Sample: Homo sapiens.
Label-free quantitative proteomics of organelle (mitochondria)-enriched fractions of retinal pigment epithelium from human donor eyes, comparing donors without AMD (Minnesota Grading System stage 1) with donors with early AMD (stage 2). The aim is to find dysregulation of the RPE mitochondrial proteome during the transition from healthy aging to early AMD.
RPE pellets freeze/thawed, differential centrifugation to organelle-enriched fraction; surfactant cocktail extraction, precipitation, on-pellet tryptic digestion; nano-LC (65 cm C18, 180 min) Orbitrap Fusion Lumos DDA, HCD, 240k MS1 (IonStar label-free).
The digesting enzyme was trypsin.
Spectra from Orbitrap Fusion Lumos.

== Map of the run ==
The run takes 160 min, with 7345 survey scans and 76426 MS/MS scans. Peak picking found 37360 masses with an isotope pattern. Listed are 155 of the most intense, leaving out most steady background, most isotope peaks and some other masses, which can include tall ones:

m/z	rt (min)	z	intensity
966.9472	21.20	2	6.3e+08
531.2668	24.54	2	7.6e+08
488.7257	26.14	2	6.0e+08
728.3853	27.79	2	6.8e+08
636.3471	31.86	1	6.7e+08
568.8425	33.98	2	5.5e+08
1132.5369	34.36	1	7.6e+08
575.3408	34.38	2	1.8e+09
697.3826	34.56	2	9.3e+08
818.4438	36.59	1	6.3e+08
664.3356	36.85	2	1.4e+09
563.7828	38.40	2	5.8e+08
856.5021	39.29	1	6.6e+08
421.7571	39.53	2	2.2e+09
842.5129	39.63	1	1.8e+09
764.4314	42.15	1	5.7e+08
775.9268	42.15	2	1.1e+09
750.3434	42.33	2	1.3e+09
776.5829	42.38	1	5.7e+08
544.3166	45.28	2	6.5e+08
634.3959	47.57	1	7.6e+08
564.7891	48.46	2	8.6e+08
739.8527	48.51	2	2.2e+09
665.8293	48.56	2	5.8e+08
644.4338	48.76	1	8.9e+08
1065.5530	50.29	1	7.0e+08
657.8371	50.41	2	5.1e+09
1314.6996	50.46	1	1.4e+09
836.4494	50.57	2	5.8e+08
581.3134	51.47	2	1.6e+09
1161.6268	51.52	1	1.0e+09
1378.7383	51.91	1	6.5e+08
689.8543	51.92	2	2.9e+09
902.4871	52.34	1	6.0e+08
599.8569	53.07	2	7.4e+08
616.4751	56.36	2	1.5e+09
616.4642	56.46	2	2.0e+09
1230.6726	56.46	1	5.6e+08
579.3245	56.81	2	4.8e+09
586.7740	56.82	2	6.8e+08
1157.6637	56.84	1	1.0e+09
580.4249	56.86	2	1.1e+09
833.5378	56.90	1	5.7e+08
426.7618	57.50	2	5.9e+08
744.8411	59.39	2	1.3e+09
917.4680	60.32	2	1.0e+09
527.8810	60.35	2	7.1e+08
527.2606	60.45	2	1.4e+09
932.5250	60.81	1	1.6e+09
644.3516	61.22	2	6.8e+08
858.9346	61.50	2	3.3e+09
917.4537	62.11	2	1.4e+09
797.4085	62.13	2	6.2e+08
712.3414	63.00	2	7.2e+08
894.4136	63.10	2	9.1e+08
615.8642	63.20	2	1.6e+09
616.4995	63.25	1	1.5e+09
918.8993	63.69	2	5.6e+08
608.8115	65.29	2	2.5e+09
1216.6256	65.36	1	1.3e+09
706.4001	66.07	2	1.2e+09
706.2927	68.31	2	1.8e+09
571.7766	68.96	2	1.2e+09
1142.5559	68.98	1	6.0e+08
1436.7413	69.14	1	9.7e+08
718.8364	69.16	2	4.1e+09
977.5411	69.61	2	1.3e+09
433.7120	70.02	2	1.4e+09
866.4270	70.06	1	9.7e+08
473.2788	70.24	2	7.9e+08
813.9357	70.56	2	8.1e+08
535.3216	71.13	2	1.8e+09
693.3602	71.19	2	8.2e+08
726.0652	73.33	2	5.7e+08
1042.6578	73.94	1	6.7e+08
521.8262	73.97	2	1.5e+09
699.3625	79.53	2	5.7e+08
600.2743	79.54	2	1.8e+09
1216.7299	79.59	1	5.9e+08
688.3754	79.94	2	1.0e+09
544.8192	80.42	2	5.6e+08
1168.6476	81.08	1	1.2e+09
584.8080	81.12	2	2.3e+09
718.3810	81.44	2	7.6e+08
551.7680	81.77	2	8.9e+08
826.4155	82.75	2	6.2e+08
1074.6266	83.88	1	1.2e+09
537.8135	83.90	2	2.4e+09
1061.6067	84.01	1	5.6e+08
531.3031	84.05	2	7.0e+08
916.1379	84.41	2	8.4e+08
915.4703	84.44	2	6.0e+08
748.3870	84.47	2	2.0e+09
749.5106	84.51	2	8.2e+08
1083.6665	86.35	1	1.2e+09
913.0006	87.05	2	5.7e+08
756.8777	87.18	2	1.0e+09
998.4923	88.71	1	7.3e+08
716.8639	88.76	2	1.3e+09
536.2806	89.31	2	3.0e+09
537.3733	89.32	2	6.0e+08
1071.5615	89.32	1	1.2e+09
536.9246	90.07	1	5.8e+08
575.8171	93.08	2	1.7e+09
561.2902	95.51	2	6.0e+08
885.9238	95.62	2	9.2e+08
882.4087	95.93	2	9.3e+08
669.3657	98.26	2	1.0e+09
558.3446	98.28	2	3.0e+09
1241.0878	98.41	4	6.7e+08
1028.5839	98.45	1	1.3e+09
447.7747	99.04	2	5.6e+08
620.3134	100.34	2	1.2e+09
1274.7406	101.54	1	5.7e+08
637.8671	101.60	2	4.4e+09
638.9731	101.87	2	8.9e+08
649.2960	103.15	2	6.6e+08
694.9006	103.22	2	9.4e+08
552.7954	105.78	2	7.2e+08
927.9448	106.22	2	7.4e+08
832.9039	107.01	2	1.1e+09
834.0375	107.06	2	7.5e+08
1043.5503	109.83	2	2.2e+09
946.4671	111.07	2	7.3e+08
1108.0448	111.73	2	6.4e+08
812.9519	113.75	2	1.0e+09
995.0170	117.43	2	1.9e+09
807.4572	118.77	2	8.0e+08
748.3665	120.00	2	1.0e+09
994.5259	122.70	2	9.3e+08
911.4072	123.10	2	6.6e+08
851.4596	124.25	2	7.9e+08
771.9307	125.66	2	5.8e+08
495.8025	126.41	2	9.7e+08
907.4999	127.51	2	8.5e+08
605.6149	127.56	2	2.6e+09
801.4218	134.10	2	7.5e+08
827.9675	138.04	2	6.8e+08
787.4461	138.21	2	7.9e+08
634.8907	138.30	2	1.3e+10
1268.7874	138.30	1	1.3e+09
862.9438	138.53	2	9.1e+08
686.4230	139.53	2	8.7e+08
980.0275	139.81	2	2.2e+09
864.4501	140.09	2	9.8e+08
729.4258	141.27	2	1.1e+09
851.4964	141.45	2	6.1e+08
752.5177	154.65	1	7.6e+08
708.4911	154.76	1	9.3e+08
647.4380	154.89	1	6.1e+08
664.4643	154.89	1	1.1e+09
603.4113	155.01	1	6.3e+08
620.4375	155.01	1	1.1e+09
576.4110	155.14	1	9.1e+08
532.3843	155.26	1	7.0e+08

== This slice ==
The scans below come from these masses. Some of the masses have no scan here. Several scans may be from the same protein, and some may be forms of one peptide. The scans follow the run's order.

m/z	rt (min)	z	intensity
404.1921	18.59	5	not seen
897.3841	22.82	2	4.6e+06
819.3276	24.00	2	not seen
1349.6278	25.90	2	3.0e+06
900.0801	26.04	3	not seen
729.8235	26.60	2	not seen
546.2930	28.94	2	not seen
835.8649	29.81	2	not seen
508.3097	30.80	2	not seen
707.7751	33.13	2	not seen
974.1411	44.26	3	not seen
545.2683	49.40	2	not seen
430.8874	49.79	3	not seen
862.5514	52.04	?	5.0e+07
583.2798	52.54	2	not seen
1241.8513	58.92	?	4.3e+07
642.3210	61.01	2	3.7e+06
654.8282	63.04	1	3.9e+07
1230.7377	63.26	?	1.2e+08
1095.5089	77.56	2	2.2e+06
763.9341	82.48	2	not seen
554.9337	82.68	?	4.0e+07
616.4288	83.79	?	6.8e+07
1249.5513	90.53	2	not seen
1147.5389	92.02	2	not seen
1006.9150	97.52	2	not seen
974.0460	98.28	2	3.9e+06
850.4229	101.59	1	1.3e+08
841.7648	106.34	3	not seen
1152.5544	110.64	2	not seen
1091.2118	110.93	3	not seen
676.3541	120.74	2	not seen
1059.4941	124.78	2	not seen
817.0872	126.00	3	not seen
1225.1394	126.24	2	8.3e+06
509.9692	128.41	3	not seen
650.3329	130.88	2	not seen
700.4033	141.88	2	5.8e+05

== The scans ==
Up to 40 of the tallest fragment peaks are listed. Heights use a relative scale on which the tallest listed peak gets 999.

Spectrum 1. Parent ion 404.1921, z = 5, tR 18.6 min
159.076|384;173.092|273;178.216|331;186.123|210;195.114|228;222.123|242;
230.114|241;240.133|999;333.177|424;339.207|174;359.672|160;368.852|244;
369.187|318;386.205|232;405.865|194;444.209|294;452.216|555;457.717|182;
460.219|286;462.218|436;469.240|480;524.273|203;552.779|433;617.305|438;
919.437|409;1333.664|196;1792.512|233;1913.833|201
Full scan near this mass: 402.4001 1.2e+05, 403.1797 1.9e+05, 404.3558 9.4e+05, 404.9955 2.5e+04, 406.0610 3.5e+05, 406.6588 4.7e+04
Peaks accounted for: y3 333.177, y4 462.218, y8 919.437, y8²⁺ 460.219, y9²⁺ 524.273, y10²⁺ 552.779, y10³⁺ 368.852, y11²⁺ 617.305, y4-H2O 444.209, b2-H2O 240.133, b4-H2O 452.216, internal-GK 186.123, internal-AEGK 386.205, internal-KPDQ 469.240, y10³⁺ iso1 369.187
Peptide call: EKPDQDAEGKAEEKEGEK
Reliability: 90%
Competing matches: none found
From: Brain acid soluble protein 1 (BASP1, P80723)

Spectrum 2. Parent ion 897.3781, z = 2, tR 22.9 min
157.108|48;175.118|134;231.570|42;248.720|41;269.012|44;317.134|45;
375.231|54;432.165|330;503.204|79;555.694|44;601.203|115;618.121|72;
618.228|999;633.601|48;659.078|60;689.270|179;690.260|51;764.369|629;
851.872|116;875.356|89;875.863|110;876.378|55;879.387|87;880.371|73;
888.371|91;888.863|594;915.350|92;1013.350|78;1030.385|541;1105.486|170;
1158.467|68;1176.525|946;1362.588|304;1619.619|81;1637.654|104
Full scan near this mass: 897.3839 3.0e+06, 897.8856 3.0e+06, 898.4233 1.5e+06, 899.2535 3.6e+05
Peaks accounted for: y1 175.118, y3 375.231, y6 764.369, y7 879.387, y9 1105.486, y10 1176.525, y12 1362.588, y14 1637.654, b2 317.134, b3 432.165, b4 503.204, b5 618.228, b6 689.270, b8 915.350, b9 1030.385, b10 1158.467, b14 1619.619, y1-H2O 157.108, b5-NH3 601.203, b9-NH3 1013.350, precursor-H2O²⁺ 888.371, precursor-NH3²⁺ 888.863
Peptide call: RC(+57.02)DADAPEDQC(+57.02)TVTR
Reliability: 99%
Competing matches: none found
From: Lysosomal cobalamin transport escort protein LMBD1 (LMBRD1, Q9NUN5)

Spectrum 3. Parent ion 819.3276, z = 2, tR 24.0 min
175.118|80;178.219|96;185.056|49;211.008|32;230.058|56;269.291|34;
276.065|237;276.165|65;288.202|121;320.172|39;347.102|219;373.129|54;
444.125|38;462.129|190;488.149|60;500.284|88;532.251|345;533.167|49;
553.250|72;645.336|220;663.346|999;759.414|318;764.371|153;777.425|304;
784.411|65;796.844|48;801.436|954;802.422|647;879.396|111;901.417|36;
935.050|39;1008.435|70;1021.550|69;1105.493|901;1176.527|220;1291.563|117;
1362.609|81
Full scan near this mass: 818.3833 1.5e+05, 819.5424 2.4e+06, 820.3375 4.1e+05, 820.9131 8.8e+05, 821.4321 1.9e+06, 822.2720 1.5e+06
Against scan 2, the neutral mass is about 156.10 Da lighter. Shared peaks include scan 2's y1, y6, y7, y9, y10 and y12. Shifted by that mass: scan 2's b3 to 276.065 (b2 here), b4 to 347.102 (b3 here), b5 to 462.129 (b4 here), b6 to 533.167 (b5 here).
Peaks accounted for: y1 175.118, y2 276.165, y6 764.371, y7 879.396, y8 1008.435, y9 1105.493, y9²⁺ 553.250, y10 1176.527, y11 1291.563, y12 1362.609, b2 276.065, b3 347.102, b4 462.129, b5 533.167, b4-H2O 444.125
Peptide call: C(+57.02)DADAPEDQC(+57.02)TVTR
Reliability: 99%
Competing matches: none found
From: Lysosomal cobalamin transport escort protein LMBD1 (LMBRD1, Q9NUN5)

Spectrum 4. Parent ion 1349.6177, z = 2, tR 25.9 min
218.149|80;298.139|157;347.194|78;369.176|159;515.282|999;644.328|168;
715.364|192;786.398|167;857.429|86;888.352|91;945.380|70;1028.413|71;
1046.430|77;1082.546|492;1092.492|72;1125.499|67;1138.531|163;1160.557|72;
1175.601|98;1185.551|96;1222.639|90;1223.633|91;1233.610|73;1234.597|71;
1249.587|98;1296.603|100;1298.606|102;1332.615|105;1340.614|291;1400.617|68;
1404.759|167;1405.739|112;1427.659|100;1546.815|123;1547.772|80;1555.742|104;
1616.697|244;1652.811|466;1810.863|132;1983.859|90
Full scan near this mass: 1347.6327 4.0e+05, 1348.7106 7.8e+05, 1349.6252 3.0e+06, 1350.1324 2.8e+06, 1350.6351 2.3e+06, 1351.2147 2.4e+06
Peaks accounted for: y2 218.149, y3 347.194, y5 515.282, y6 644.328, y7 715.364, y8 786.398, y9 857.429, y11 1082.546, y13 1298.606, y14 1427.659, y15 1555.742, y16 1652.811, y18 1810.863, y23²⁺ 1185.551, y25²⁺ 1249.587, b9 888.352, b10 945.380, b11 1046.430, b14 1400.617, b16 1616.697, b20 1983.859, b22²⁺ 1092.492, b11-H2O 1028.413, precursor-H2O²⁺ 1340.614, internal-AEP 298.139, internal-AAEP 369.176
Peptide call: AEGAATEEEGTPKESEPQAAAEPAEAK
Reliability: 99%
Competing matches: none found
From: Brain acid soluble protein 1 (BASP1, P80723)

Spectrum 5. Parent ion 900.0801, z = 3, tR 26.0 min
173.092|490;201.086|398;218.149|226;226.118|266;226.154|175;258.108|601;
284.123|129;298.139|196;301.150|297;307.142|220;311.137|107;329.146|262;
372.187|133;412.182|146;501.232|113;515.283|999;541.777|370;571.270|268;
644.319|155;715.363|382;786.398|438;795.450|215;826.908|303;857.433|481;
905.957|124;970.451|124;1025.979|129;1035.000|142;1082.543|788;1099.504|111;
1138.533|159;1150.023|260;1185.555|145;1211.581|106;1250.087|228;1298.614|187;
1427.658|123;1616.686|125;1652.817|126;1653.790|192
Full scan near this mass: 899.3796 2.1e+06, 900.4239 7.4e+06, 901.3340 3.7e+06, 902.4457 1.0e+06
The same neutral mass as scan 4, at another charge and at about the same time. The peaks in common include scan 4's y7, y8, y9, y11, y13, y14, y16 and y23²⁺.
Peaks accounted for: y2 218.149, y5 515.283, y6 644.319, y7 715.363, y8 786.398, y9 857.433, y11 1082.543, y11²⁺ 541.777, y12 1211.581, y13 1298.614, y14 1427.658, y16 1652.817, y16²⁺ 826.908, y18²⁺ 905.957, y19²⁺ 970.451, y20²⁺ 1035.000, y21²⁺ 1099.504, y22²⁺ 1150.023, y23²⁺ 1185.555, b2 201.086, b3 258.108, b4 329.146, b6 501.232, b16 1616.686, y20-H2O²⁺ 1025.979, b4-H2O 311.137, a2 173.092, a4 301.150, internal-PQ 226.118, internal-PK 226.154, internal-AEP 298.139, internal-PKESE 571.270
Peptide call: AEGAATEEEGTPKESEPQAAAEPAEAK
Reliability: 99%
Competing matches: none found
From: Brain acid soluble protein 1 (BASP1, P80723)

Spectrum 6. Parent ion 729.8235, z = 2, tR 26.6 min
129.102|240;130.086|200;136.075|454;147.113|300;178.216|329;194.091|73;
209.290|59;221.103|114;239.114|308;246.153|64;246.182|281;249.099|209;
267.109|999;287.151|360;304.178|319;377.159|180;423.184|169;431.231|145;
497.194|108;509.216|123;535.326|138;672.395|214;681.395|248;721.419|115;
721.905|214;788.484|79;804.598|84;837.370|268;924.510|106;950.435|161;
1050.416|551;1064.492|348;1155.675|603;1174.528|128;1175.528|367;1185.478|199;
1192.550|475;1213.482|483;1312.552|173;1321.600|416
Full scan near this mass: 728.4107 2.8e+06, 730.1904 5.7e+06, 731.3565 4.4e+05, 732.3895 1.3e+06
Peaks accounted for: y1 147.113, y2 246.182, y8 837.370, y9 950.435, y10 1064.492, y11 1192.550, y12 1321.600, b2 267.109, b4 509.216, b9²⁺ 497.194, b10 1050.416, b11 1213.482, b12 1312.552, y1-H2O 129.102, y1-NH3 130.086, y11-H2O 1174.528, y11-NH3 1175.528, b2-H2O 249.099, b3-H2O 377.159, a2 239.114, a11 1185.478, immonium Y 136.075
Peptide call: HEQNID(-18.01)C(+57.02)GGGYVK
Reliability: 85%
Competing matches: anything else (15%)
From: Calreticulin (CALR, P27797)

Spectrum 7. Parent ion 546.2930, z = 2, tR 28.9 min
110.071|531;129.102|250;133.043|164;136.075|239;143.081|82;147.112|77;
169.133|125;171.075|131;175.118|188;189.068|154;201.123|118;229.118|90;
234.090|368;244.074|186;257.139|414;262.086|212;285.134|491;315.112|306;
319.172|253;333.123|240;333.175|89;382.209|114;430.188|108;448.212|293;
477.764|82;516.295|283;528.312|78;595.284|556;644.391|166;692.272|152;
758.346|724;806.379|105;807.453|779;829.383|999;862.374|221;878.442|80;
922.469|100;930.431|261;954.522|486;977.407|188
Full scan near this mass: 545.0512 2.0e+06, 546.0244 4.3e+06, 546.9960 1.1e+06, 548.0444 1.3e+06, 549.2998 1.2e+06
Peaks accounted for: y1 175.118, y4 516.295, y5 644.391, y6 807.453, y7 954.522, y7²⁺ 477.764, b2 285.134, b3-H2O 430.188, a2 257.139, immonium H 110.071, immonium Y 136.075
Peptide call: HFYKPMLR
Reliability: 99%
Competing matches: none found
From: Diacylglycerol O-acyltransferase 1 (DGAT1, O75907)

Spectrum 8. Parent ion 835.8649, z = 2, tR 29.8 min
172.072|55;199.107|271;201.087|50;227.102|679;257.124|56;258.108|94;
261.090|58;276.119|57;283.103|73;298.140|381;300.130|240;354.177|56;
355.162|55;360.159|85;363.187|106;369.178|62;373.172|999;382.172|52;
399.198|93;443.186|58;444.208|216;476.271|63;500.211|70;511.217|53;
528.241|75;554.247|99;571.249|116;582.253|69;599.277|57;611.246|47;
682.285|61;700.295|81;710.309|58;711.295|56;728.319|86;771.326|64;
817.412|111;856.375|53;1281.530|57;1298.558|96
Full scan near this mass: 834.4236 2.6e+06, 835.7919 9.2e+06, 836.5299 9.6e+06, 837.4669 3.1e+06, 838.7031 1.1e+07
Peaks accounted for: y3 276.119, y4 373.172, y5 444.208, b2 172.072, b3 300.130, b4 399.198, b5 528.241, b6 599.277, b7 728.319, b9 856.375, b14 1298.558, y3-H2O 258.108, y4-H2O 355.162, b3-NH3 283.103, b4-NH3 382.172, b5-NH3 511.217, b6-NH3 582.253, b7-H2O 710.309, b7-NH3 711.295, b14-NH3 1281.530, internal-PE-CO 199.107, internal-EA 201.087, internal-PE 227.102, internal-AGQ 257.124, internal-APE 298.140, internal-GQAP 354.177, internal-APEA 369.178
Peptide call: GNQVEAEGADAGQAPEAG
Reliability: 99%
Competing matches: none found
From: Peripherin-2 (PRPH2, P23942)

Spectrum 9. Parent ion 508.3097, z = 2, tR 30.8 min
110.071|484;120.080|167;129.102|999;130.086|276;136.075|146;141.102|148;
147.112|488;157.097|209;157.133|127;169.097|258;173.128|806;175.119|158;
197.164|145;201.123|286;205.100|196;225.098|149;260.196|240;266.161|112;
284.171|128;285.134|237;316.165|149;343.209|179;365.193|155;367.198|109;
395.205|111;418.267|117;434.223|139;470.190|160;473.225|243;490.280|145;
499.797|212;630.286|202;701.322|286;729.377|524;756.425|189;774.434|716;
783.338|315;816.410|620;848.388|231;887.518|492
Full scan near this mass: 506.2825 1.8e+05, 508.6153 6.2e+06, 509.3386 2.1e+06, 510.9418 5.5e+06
Peaks accounted for: y1 147.112, y2 260.196, y4 418.267, y7 774.434, y8 887.518, b7 756.425, y1-H2O 129.102, y1-NH3 130.086, y4-NH3²⁺ 201.123, precursor-NH3²⁺ 499.797
Peptide call: KINELTGIK
Reliability: 99%
Competing matches: none found
From: 26S proteasome regulatory subunit 7 (PSMC2, P35998)

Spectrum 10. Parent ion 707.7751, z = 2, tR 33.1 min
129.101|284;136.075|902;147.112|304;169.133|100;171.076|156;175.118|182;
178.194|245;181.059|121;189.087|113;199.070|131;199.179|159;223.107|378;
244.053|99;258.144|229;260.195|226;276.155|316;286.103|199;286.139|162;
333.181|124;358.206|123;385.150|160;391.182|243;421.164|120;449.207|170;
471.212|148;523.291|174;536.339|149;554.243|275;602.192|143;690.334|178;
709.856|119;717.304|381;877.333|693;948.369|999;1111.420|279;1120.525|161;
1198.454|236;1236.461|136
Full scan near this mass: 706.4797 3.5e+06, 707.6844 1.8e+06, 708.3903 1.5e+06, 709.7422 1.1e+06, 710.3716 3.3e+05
Peaks accounted for: y1 147.112, y2 276.155, y3 391.182, y4 554.243, y5 717.304, y6 877.333, y7 948.369, y8 1111.420, y9 1198.454, y1-H2O 129.101, y2-H2O 258.144, b2-H2O 199.070, b3-H2O 286.103, a2 189.087, immonium Y 136.075
Peptide call: ESSYAC(+57.02)YYDEK
Reliability: 99%
Competing matches: none found
From: Legumain (LGMN, Q99538)

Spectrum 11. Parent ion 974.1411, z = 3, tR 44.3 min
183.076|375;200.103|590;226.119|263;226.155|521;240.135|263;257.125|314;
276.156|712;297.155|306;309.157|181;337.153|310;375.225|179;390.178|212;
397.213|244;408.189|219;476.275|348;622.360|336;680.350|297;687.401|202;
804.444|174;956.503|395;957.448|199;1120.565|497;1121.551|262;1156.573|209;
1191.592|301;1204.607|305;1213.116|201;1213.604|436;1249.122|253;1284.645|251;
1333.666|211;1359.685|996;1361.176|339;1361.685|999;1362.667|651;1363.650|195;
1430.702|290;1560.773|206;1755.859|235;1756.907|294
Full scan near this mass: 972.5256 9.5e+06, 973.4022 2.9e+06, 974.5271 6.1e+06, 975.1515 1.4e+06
Peaks accounted for: y2 276.156, y3 375.225, y4 476.275, y7 804.444, y10 1120.565, y11 1191.592, y13 1359.685, y13²⁺ 680.350, y14 1430.702, y17 1755.859, y27²⁺ 1361.176, b2 200.103, b3 257.125, b14 1361.685, b2-NH3 183.076, b4-NH3 337.153, b5-NH3 408.189, internal-GPA 226.119, internal-PK 226.155, internal-PAA 240.135, internal-GPAA 297.155, internal-PVEA 397.213, internal-PKPVEA 622.360
Peptide call: AQGPAAS(+27.99)AEEPKPVEAPAANSDQTVTVKE
Reliability: 40%
Competing matches: anything else (60%)
From: Brain acid soluble protein 1 (BASP1, P80723), if the peptide is right

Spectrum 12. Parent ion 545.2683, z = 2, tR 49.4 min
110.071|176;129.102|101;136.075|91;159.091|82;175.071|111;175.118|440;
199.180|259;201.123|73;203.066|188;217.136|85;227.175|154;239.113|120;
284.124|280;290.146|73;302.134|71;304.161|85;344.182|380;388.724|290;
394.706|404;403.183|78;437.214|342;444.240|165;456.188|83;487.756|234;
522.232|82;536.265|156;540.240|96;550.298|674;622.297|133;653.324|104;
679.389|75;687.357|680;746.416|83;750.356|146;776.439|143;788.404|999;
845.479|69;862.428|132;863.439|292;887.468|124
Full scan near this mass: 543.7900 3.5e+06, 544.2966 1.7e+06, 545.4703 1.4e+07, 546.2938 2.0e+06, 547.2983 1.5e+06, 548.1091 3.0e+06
Peaks accounted for: y1 175.118, y2 290.146, y3 437.214, y4 550.298, y5 687.357, y5²⁺ 344.182, y6 788.404, y6²⁺ 394.706, y7 887.468, y7²⁺ 444.240, y8²⁺ 487.756, b2 203.066, b3 302.134, b4 403.183, b5 540.240, b6 653.324, b3-H2O 284.124, b5-H2O 522.232, a2 175.071, precursor-H2O²⁺ 536.265, internal-VT 201.123, internal-TH 239.113, immonium H 110.071
Peptide call: DSVTHLFDR
Reliability: 99%
Competing matches: none found
From: Synaptic vesicle membrane protein VAT-1 homolog-like (VAT1L, Q9HCJ6)

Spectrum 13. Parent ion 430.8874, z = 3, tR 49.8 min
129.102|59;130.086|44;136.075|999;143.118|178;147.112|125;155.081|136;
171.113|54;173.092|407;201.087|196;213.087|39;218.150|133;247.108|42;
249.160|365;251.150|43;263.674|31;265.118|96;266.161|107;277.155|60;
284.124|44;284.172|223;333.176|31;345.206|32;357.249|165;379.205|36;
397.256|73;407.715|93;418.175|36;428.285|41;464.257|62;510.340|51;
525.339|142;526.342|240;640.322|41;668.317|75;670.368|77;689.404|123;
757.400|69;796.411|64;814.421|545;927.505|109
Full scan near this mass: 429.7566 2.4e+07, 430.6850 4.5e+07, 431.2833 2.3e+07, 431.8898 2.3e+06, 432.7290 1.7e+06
Peaks accounted for: y1 147.112, y2 284.172, y3 397.256, y4 510.340, y5 670.368, y6 757.400, y6²⁺ 379.205, y7 814.421, y7²⁺ 407.715, y8 927.505, y8²⁺ 464.257, b2 201.087, y1-H2O 129.102, y1-NH3 130.086, y2-H2O 266.161, y7-H2O 796.411, a2 173.092, internal-LG-CO 143.118, internal-LG 171.113, internal-YL-CO 249.160, internal-LH 251.150, internal-YL 277.155, internal-LGSC(+57.02) 418.175, immonium Y 136.075
Peptide call: AEYLGSC(+57.02)LLHK
Reliability: 99%
Competing matches: none found
From: Long-chain-fatty-acid--CoA ligase 5 (ACSL5, Q9ULC5)

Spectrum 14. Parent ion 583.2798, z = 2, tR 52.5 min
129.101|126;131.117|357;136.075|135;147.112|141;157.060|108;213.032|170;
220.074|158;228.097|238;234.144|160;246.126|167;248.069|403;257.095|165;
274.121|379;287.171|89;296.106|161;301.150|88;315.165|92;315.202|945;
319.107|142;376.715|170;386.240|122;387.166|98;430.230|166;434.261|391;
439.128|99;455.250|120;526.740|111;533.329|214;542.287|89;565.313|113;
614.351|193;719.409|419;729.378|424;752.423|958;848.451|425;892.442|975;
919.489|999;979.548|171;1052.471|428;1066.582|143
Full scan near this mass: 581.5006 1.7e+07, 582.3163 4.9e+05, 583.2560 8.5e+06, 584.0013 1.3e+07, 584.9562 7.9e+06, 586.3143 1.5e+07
Peaks accounted for: y1 147.112, y3 315.202, y4 430.230, y6 614.351, y7 729.378, y8 892.442, y9 1052.471, y9²⁺ 526.740, b2 274.121, y1-H2O 129.101, a2 246.126, internal-C(+57.02)YD 439.128, immonium Y 136.075
Peptide call: IC(+57.02)YDALDPAK
Reliability: 99%
Competing matches: none found
From: Peripherin-2 (PRPH2, P23942)
Probably co-isolated: SC(+57.02)AEWVSLSK/2 at m/z 583.78, with y2 234.144, b2 248.069, b3 319.107, y4 434.261, y5 533.329, y6 719.409, y7 848.451, y8 919.489

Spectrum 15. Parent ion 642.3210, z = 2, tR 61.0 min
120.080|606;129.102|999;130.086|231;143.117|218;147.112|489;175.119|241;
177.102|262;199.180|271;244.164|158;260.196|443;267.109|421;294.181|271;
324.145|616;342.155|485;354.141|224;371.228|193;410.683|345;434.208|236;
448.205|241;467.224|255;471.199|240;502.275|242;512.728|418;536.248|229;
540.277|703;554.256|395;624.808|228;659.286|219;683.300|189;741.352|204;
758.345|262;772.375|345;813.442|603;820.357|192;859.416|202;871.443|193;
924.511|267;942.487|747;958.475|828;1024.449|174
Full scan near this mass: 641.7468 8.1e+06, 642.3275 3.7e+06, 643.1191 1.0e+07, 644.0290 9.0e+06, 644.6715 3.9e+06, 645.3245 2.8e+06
Peaks accounted for: y1 147.112, y2 260.196, y7 813.442, y8 942.487, y9²⁺ 540.277, b3 342.155, b4 471.199, b7 758.345, b8²⁺ 448.205, b9 1024.449, b9²⁺ 512.728, y1-H2O 129.102, y1-NH3 130.086, y3-H2O 371.228, b3-H2O 324.145, a2 177.102, internal-HE 267.109, internal-HES 354.141, internal-HESL 467.224, immonium F 120.080
Peptide call: GFHESLSHELK
Reliability: 99%
Competing matches: none found
From: Retinol dehydrogenase 10 (RDH10, Q8IZV5)

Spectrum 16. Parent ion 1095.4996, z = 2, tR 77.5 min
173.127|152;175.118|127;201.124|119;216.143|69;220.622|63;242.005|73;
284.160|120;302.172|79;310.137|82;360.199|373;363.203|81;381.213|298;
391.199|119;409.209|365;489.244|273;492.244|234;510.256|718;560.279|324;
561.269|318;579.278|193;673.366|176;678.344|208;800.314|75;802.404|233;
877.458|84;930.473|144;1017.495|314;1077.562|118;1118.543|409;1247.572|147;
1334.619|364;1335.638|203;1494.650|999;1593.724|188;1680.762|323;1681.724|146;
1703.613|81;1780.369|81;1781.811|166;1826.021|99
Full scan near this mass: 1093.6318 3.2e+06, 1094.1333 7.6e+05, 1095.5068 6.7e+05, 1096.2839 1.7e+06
Peaks accounted for: y1 175.118, y3 360.199, y4 489.244, y5 560.279, y6 673.366, y7 802.404, y8 930.473, y9 1017.495, y10 1118.543, y11 1247.572, y12 1334.619, y13 1494.650, y14 1593.724, y15 1680.762, y16 1781.811, b3 310.137, b4 409.209, b5 510.256, b4-H2O 391.199, b5-H2O 492.244, b6-H2O 579.278, b7-H2O 678.344, a4 381.213, internal-TV-CO 173.127, internal-TV 201.124, internal-TVT-H2O 284.160, internal-TVT 302.172
Peptide call: (-17.03)-QPTVTSVC(+57.02)SETSQELAEGQR
Reliability: 99%
Competing matches: none found
From: PDZ and LIM domain protein 5 (PDLIM5, Q96HC4)

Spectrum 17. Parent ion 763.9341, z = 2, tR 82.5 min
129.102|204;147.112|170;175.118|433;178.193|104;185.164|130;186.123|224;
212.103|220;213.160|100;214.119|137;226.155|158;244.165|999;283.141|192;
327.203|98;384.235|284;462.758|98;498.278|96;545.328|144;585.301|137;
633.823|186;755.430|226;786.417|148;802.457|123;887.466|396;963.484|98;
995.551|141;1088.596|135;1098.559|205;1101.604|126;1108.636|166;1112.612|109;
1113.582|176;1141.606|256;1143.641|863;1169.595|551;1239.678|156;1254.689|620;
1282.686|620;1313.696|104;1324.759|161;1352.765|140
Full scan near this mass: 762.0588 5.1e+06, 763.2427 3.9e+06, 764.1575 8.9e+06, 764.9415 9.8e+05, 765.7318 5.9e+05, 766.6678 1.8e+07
Peaks accounted for: y1 175.118, y7 802.457, y10 1143.641, b3 384.235, b8²⁺ 462.758, b9 995.551, b9²⁺ 498.278, b10 1108.636, b11 1239.678, b12 1352.765, a12 1324.759, precursor-NH3²⁺ 755.430
Peptide call: INRPMLQAALMLR
Reliability: 99%
Competing matches: none found
From: Bifunctional epoxide hydrolase 2 (EPHX2, P34913)

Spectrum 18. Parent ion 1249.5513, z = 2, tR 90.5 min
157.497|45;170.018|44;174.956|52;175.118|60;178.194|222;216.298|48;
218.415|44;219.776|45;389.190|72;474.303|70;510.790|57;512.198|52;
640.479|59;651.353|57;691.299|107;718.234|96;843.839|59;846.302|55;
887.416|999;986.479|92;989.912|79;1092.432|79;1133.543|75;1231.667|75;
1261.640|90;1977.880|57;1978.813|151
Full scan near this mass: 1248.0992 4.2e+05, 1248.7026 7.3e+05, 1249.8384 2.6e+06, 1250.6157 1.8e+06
Peaks accounted for: y1 175.118, y6 691.299, y8 887.416, y9 986.479, y10 1133.543, y17 1978.813, y17²⁺ 989.912
Peptide call: TFTGLPC(+57.02)NC(+57.02)ADQFVPVC(+57.02)GQNGR
Reliability: 90%
Competing matches: none found
From: Reversion-inducing cysteine-rich protein with Kazal motifs (RECK, O95980)

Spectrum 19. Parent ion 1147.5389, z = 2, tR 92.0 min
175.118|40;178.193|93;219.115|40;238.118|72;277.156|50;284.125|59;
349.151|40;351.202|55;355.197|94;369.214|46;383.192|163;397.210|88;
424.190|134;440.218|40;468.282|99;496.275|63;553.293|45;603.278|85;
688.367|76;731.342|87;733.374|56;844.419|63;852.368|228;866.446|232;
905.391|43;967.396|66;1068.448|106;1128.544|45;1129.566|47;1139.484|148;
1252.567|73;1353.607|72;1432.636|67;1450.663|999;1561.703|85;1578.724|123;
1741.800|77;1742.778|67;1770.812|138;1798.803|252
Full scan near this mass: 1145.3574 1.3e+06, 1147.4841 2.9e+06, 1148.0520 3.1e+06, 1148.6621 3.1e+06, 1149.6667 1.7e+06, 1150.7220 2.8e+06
Peaks accounted for: y1 175.118, y7 852.368, y8 967.396, y9 1068.448, y10 1139.484, y11 1252.567, y12 1353.607, y13 1450.663, y14 1578.724, y15 1741.800, y16 1798.803, b4 397.210, b5 496.275, b6 553.293, b8 844.419, y13-H2O 1432.636, y14-NH3 1561.703, a4 369.214, a5 468.282, internal-PS(+27.99)A 284.125, internal-GYQ 349.151, internal-PS(+27.99)AV 383.192, internal-PS(+27.99)AVGY 603.278
Peptide call: IPS(+27.99)AVGYQPTLATDMGTMQER
Reliability: 40%
Competing matches: (+27.99)-IPSAVGYQPTLATDMGTMQER (25%); anything else (35%)
The doubt is over which residue is modified.
From: ATP synthase F(1) complex subunit beta, mitochondrial (ATP5F1B, P06576), if the peptide is right

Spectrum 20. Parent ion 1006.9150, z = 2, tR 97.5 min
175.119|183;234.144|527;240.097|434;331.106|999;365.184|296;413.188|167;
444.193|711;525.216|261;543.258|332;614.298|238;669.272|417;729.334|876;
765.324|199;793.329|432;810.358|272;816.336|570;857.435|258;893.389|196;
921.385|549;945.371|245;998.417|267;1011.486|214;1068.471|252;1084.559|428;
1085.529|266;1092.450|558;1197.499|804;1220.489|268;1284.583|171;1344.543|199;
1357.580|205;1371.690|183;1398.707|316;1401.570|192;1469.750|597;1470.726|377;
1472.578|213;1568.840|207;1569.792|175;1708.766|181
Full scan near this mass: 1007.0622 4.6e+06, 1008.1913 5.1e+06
Peaks accounted for: y2 234.144, y3 365.184, y4 525.216, y6 669.272, y7 816.336, y8 945.371, y9 1092.450, y10 1220.489, y11 1357.580, y12 1472.578, b4 413.188, b7 793.329, b8 921.385, b9 1068.471, b10 1197.499, b11 1344.543, b12 1401.570, a8 893.389, precursor-NH3²⁺ 998.417
Peptide call: C(+39.99)VGLQDHQFEFGSC(+57.02)MSK
Reliability: 70%
Competing matches: anything else (30%)
From: Reversion-inducing cysteine-rich protein with Kazal motifs (RECK, O95980), if the peptide is right

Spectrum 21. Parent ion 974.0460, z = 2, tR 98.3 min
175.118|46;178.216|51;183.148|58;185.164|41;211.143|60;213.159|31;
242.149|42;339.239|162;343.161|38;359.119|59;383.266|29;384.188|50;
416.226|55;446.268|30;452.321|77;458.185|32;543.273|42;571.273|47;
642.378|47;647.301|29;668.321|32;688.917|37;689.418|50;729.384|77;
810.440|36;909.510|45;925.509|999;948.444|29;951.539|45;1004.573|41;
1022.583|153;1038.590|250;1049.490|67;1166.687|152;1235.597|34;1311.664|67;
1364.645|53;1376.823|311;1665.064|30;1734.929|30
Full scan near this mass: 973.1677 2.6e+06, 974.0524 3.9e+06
Peaks accounted for: y1 175.118, y4 446.268, y7 729.384, y9 925.509, y10 1038.590, y11 1166.687, y13 1376.823, y13²⁺ 688.917, y17 1734.929, b2 213.159, b6 571.273, b7 668.321, b9 909.510, b10 1022.583, y8-H2O 810.440, b10-H2O 1004.573, a2 185.164, a6 543.273, internal-PI-CO 183.148, internal-PI 211.143, internal-PIK 339.239, internal-DS(+27.99)GA 359.119, internal-PIKI 452.321, y13²⁺ iso1 689.418
Peptide call: VLDS(+27.99)GAPIKIPVGPETLGR
Reliability: 85%
Competing matches: anything else (15%)
From: ATP synthase F(1) complex subunit beta, mitochondrial (ATP5F1B, P06576)

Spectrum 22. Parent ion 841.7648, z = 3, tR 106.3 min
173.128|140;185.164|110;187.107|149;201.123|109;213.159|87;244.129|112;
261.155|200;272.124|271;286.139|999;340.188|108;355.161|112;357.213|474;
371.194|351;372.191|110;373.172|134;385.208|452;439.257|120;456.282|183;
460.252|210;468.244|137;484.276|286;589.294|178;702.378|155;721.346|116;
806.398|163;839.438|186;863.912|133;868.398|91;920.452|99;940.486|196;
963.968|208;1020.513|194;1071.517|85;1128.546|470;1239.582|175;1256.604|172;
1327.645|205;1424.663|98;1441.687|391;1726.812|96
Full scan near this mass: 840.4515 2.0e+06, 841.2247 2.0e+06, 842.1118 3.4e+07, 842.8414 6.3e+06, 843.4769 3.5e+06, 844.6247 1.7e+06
Peaks accounted for: y2 261.155, y4 460.252, y5 589.294, y6 702.378, y7 839.438, y8 940.486, y9 1071.517, y10 1128.546, y11 1256.604, y12 1327.645, y13 1441.687, y13²⁺ 721.346, y15²⁺ 806.398, y16 1726.812, y16²⁺ 863.912, y17²⁺ 920.452, y18²⁺ 963.968, y19²⁺ 1020.513, b3 286.139, b4 385.208, b5 484.276, y2-NH3 244.129, y3-NH3 372.191, y11-NH3 1239.582, y13-NH3 1424.663, a4 357.213, a5 456.282, internal-LS-CO 173.128, internal-VL-CO 185.164, internal-LS 201.123, internal-VL 213.159, internal-GDV 272.124, internal-GDVV 371.194, internal-SIDG 373.172
Peptide call: IGDVVLSIDGINAQGMTHLEAQNK
Reliability: 99%
Competing matches: none found
From: PDZ and LIM domain protein 5 (PDLIM5, Q96HC4)

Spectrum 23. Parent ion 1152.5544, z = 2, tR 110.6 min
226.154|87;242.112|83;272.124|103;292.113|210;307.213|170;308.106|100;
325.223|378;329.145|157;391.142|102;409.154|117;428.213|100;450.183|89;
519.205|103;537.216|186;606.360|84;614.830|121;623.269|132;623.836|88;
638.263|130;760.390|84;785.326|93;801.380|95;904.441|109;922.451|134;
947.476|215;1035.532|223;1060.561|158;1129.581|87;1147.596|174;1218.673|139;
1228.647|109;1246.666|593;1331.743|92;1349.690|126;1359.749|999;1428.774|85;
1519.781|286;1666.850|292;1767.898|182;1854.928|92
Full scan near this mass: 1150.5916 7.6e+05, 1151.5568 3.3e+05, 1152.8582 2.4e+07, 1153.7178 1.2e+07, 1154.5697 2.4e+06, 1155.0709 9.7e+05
Peaks accounted for: y3 292.113, y5 450.183, y6 537.216, y7 638.263, y8 785.326, b2 226.154, b3 325.223, b6 606.360, b9 947.476, b10 1060.561, b11 1147.596, b12 1246.666, b12²⁺ 623.836, b13 1359.749, b14 1519.781, b14²⁺ 760.390, b15 1666.850, b16 1767.898, b17 1854.928, y6-H2O 519.205, b3-H2O 307.213, b11-H2O 1129.581, b12-H2O 1228.647, b12-H2O²⁺ 614.830, a12 1218.673, internal-C(+57.02)F 308.106, internal-C(+57.02)FT-H2O 391.142, internal-C(+57.02)FT 409.154, internal-PPSPED 623.269
Peptide call: KPVPPSPEDLSVIC(+57.02)FTSGTTGD
Reliability: 99%
Competing matches: none found
From: Long-chain-fatty-acid--CoA ligase 5 (ACSL5, Q9ULC5)

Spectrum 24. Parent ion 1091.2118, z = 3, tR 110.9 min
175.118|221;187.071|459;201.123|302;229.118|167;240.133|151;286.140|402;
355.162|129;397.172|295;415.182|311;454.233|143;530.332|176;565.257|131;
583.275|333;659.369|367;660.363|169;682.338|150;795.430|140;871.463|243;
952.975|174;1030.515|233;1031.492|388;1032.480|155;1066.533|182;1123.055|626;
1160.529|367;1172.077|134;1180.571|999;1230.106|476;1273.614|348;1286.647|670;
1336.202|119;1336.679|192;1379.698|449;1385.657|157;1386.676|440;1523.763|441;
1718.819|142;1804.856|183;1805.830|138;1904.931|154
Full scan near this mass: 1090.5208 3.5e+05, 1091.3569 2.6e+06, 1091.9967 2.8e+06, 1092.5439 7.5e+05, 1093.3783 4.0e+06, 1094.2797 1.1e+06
Peaks accounted for: y1 175.118, y4 530.332, y5 659.369, y7 871.463, y8 1031.492, y9 1160.529, y10 1273.614, y11 1386.676, y12 1523.763, y15 1804.856, y18²⁺ 1030.515, y20²⁺ 1123.055, y21²⁺ 1180.571, y22²⁺ 1230.106, y23²⁺ 1286.647, y24²⁺ 1336.202, y25²⁺ 1379.698, b2 229.118, b3 286.140, b4 415.182, y21-NH3²⁺ 1172.077, b4-H2O 397.172, b6-H2O 583.275, b7-H2O 682.338, b8-H2O 795.430, a2 201.123, internal-GE 187.071
Peptide call: EVGEVSVLVN(+0.98)NAGVVSGHHLLEC(+57.02)PDELIER
Reliability: 90%
Competing matches: none found
From: Retinol dehydrogenase 10 (RDH10, Q8IZV5)

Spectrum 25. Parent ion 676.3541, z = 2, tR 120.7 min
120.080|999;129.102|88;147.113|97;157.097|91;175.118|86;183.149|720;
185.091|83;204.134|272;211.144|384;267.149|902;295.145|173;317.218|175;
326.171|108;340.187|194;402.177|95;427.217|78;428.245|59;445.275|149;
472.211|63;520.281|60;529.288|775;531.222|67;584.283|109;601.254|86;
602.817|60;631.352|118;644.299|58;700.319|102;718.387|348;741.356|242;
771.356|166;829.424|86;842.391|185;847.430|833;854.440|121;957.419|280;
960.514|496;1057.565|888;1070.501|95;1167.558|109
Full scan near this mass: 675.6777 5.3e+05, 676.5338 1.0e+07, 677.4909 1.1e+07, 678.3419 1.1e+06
Peaks accounted for: y1 147.113, y2 204.134, y3 317.218, y4 445.275, y5 631.352, y6 718.387, y7 847.430, y8 960.514, y9 1057.565, y9²⁺ 529.288, y10²⁺ 602.817, b2 295.145, y1-H2O 129.102, y7-H2O 829.424, y9-H2O²⁺ 520.281, a2 267.149, internal-PL-CO 183.149, internal-PL 211.144, internal-PLE 340.187, internal-SWQ 402.177, internal-PLES 427.217, internal-ESWQ 531.222, internal-PLESWQ 741.356, immonium F 120.080
Peptide call: FFPLESWQIGK
Reliability: 99%
Competing matches: none found
From: D-dopachrome decarboxylase (DDT, P30046)

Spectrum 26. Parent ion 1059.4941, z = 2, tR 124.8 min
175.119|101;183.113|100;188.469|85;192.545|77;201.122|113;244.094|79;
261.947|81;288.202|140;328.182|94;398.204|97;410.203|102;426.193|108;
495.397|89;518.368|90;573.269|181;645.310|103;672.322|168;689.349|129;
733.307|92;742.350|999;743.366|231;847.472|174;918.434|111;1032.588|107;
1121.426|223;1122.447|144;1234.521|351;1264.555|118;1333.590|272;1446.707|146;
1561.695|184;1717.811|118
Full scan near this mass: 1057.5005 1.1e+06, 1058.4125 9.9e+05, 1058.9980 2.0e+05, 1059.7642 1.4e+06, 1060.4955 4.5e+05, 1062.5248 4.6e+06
Peaks accounted for: y6 573.269, y7 733.307, y10 1121.426, y11 1234.521, y12 1333.590, y14 1561.695, y16 1717.811, b2 201.122, b7 672.322, b2-H2O 183.113
Peptide call: ISAEGVDIVLDC(+57.02)LC(+57.02)GD(-18.01)NTGK
Reliability: 30%
Competing matches: ISAEGVDIVLDC(+57.02)LC(+57.02)GDNT(-18.01)GK (10%); anything else (60%)
The doubt is over which residue is modified.
From: Synaptic vesicle membrane protein VAT-1 homolog-like (VAT1L, Q9HCJ6), if the peptide is right

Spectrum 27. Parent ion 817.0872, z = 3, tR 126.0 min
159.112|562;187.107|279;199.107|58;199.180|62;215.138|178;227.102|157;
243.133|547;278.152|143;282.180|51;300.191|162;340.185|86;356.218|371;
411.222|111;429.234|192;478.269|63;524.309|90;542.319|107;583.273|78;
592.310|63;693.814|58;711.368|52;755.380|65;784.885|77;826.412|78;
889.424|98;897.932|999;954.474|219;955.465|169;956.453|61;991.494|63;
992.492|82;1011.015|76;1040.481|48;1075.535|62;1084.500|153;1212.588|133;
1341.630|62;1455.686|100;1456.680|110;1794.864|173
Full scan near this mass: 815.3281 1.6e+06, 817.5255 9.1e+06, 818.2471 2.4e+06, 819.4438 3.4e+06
Peaks accounted for: y2 278.152, y4 478.269, y5 592.310, y6 755.380, y7 826.412, y8 955.465, y9 1084.500, y10 1212.588, y11 1341.630, y12 1455.686, y13²⁺ 784.885, y15 1794.864, y15²⁺ 897.932, y16²⁺ 954.474, y17²⁺ 1011.015, y18²⁺ 1075.535, b2 187.107, b3 300.191, b4 429.234, b5 542.319, y15-NH3²⁺ 889.424, b3-H2O 282.180, b4-H2O 411.222, b5-H2O 524.309, a2 159.112, internal-PE-CO 199.107, internal-LE-CO 215.138, internal-PE 227.102, internal-LE 243.133, internal-IPE 340.185, internal-LEL 356.218, internal-PELNE 583.273, internal-PELNEK 711.368, y12 iso1 1456.680
Peptide call: SVLELIPELNEKEEAYNSLMK
Reliability: 99%
Competing matches: none found
From: Leucine-rich PPR motif-containing protein, mitochondrial (LRPPRC, P42704)

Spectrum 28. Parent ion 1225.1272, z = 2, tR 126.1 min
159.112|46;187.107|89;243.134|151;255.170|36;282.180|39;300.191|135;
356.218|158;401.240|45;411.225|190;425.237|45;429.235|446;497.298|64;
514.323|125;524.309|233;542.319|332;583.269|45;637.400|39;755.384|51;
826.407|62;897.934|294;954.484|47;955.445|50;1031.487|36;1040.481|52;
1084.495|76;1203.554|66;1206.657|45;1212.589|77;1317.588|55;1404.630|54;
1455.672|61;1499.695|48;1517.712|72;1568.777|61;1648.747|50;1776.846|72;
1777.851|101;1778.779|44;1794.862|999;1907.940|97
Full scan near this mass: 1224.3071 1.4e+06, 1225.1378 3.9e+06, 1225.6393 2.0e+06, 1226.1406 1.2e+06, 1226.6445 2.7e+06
Same neutral mass as scan 27, in a different charge state and at about the same time. The peaks in common include scan 27's y7, y8, y9, y10, y12, y15, y15²⁺ and y16²⁺.
Peaks accounted for: y6 755.384, y7 826.407, y8 955.445, y9 1084.495, y10 1212.589, y12 1455.672, y13 1568.777, y15 1794.862, y15²⁺ 897.934, y16 1907.940, y16²⁺ 954.484, b2 187.107, b3 300.191, b4 429.235, b5 542.319, y15-H2O 1776.846, y15-NH3 1777.851, b3-H2O 282.180, b4-H2O 411.225, b5-H2O 524.309, b6-H2O 637.400, a2 159.112, a4 401.240, a5 514.323, internal-LE 243.134, internal-LEL 356.218, internal-PELNE 583.269
Peptide call: SVLELIPELNEKEEAYNSLMK
Reliability: 99%
Competing matches: none found
From: Leucine-rich PPR motif-containing protein, mitochondrial (LRPPRC, P42704)

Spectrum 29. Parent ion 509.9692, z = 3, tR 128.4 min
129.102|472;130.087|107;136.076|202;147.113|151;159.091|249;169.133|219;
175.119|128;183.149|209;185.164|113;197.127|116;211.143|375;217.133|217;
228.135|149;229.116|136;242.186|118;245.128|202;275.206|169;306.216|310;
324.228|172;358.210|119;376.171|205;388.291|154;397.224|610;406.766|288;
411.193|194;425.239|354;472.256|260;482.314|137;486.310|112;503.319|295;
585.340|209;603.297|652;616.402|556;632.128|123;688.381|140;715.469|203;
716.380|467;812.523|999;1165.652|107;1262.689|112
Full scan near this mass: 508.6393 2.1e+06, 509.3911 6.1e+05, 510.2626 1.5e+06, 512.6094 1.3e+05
Peaks accounted for: y1 147.113, y2 275.206, y3 388.291, y4 503.319, y5 616.402, y6 715.469, y7 812.523, y7²⁺ 406.766, b3 376.171, b5 603.297, b6 716.380, y1-H2O 129.102, y1-NH3 130.087, a6 688.381, internal-PV-CO 169.133, internal-IP-CO 183.149, internal-PV 197.127, internal-IP 211.143, internal-PF-CO 217.133, internal-IN 228.135, internal-IK 242.186, internal-PF 245.128, internal-PFI 358.210, internal-PVLD 425.239, internal-PFIN 472.256, internal-PFINI 585.340
Peptide call: MPFINIPVLDIKK
Reliability: 99%
Competing matches: none found
From: Reversion-inducing cysteine-rich protein with Kazal motifs (RECK, O95980)

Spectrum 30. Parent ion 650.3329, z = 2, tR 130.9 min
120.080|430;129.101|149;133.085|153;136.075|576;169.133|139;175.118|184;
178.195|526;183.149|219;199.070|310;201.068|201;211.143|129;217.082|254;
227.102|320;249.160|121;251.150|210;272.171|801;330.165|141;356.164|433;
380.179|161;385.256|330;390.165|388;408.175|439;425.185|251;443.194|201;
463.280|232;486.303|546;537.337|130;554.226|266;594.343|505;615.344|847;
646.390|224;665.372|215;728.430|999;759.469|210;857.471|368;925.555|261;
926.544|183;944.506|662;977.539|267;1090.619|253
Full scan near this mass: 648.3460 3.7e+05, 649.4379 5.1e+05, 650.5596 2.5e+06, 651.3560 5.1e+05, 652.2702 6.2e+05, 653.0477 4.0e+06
Peaks accounted for: y1 175.118, y2 272.171, y3 385.256, y4 486.303, y5 615.344, y6 728.430, y7 857.471, y8 944.506, b3 356.164, b4 443.194, b4-H2O 425.185, b5-H2O 554.226, internal-LP-CO 183.149, internal-SE-H2O 199.070, internal-LP 211.143, internal-SE 217.082, internal-SEL 330.165
Peptide call: (-17.03)-QLMSELETLPR
Reliability: 99%
Competing matches: none found
From: Coiled-coil domain-containing protein 22 (CCDC22, O60826)

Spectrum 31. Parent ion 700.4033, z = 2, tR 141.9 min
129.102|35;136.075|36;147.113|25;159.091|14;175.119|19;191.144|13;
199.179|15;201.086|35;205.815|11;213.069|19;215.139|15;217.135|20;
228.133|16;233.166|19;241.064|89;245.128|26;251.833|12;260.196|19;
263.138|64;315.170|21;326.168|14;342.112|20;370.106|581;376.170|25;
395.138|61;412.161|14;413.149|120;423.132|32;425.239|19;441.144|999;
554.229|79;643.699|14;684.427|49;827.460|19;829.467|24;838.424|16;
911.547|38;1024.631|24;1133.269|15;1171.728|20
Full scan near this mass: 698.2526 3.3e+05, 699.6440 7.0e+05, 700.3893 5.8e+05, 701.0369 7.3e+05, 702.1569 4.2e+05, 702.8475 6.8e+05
Compared with scan 29, this peptide measures about 128.09 Da lighter. Shared peaks include that scan's b3 and y1. Moved by the same mass: that scan's y3 to 260.196 (y2 here), y7 to 684.427 (y6 here).
Peaks accounted for: y1 147.113, y2 260.196, y6 684.427, y8 911.547, y9 1024.631, y10 1171.728, b3 376.170, y1-H2O 129.102
Peptide call: MPFINIPVLDIK
Reliability: 90%
Competing matches: none found
From: Reversion-inducing cysteine-rich protein with Kazal motifs (RECK, O95980)

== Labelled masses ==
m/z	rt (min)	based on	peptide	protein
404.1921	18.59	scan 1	EKPDQDAEGKAEEKEGEK	BASP1
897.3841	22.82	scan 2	RC(+57.02)DADAPEDQC(+57.02)TVTR	LMBRD1
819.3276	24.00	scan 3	C(+57.02)DADAPEDQC(+57.02)TVTR	LMBRD1
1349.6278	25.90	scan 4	AEGAATEEEGTPKESEPQAAAEPAEAK	BASP1
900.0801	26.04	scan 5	AEGAATEEEGTPKESEPQAAAEPAEAK	BASP1
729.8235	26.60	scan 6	HEQNID(-18.01)C(+57.02)GGGYVK	CALR
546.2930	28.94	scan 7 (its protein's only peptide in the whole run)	HFYKPMLR	DGAT1 (rests on one peptide)
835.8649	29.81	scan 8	GNQVEAEGADAGQAPEAG	PRPH2
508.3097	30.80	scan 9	KINELTGIK	PSMC2
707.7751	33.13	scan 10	ESSYAC(+57.02)YYDEK	LGMN
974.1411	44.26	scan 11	AQGPAAS(+27.99)AEEPKPVEAPAANSDQTVTVKE (only a guess)	BASP1, if the peptide is right
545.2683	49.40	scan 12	DSVTHLFDR	VAT1L
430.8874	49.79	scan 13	AEYLGSC(+57.02)LLHK	ACSL5
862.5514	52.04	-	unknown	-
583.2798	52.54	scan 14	IC(+57.02)YDALDPAK	PRPH2
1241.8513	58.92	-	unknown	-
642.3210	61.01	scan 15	GFHESLSHELK	RDH10
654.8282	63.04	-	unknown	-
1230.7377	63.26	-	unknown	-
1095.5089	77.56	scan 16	(-17.03)-QPTVTSVC(+57.02)SETSQELAEGQR	PDLIM5
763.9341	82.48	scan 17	INRPMLQAALMLR	EPHX2
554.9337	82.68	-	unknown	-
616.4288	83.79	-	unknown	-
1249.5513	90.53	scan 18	TFTGLPC(+57.02)NC(+57.02)ADQFVPVC(+57.02)GQNGR	RECK
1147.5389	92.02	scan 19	IPS(+27.99)AVGYQPTLATDMGTMQER (only a guess)	ATP5F1B, if the peptide is right
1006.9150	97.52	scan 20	C(+39.99)VGLQDHQFEFGSC(+57.02)MSK (uncertain)	RECK, if the peptide is right
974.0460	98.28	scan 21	VLDS(+27.99)GAPIKIPVGPETLGR	ATP5F1B
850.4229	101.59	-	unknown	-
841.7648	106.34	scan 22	IGDVVLSIDGINAQGMTHLEAQNK	PDLIM5
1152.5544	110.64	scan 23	KPVPPSPEDLSVIC(+57.02)FTSGTTGD	ACSL5
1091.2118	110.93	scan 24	EVGEVSVLVN(+0.98)NAGVVSGHHLLEC(+57.02)PDELIER	RDH10
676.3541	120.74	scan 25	FFPLESWQIGK	DDT
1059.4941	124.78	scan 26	ISAEGVDIVLDC(+57.02)LC(+57.02)GD(-18.01)NTGK (only a guess)	VAT1L, if the peptide is right
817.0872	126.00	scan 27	SVLELIPELNEKEEAYNSLMK	LRPPRC
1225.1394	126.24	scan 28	SVLELIPELNEKEEAYNSLMK	LRPPRC
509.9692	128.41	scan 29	MPFINIPVLDIKK	RECK
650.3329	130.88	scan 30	(-17.03)-QLMSELETLPR	CCDC22
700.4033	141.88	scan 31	MPFINIPVLDIK	RECK

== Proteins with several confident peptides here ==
- Scans 1, 4 and 5: 2 peptides of Brain acid soluble protein 1 (BASP1, P80723). These scans cover residues 26-52 and 56-73 of its 227 residues. Scan 11 may belong here too.
- Scans 2 and 3: 2 peptides of Lysosomal cobalamin transport escort protein LMBD1 (LMBRD1, Q9NUN5). These scans cover residues 465-479 of its 540 residues.
- Scans 8 and 14: 2 peptides of Peripherin-2 (PRPH2, P23942). These scans cover residues 81-90 and 329-346 of its 346 residues.
- Scans 13 and 23: 2 peptides of Long-chain-fatty-acid--CoA ligase 5 (ACSL5, Q9ULC5). These scans cover residues 115-125 and 246-267 of its 683 residues.
- Scans 15 and 24: 2 peptides of Retinol dehydrogenase 10 (RDH10, Q8IZV5). These scans cover residues 135-164 and 219-229 of its 341 residues.
- Scans 16 and 22: 2 peptides of PDZ and LIM domain protein 5 (PDLIM5, Q96HC4). These scans cover residues 46-69 and 206-225 of its 596 residues.
- Scans 18, 29 and 31: 3 peptides of Reversion-inducing cysteine-rich protein with Kazal motifs (RECK, O95980). These scans cover residues 392-404 and 627-648 of its 971 residues. Scan 20 may belong here too.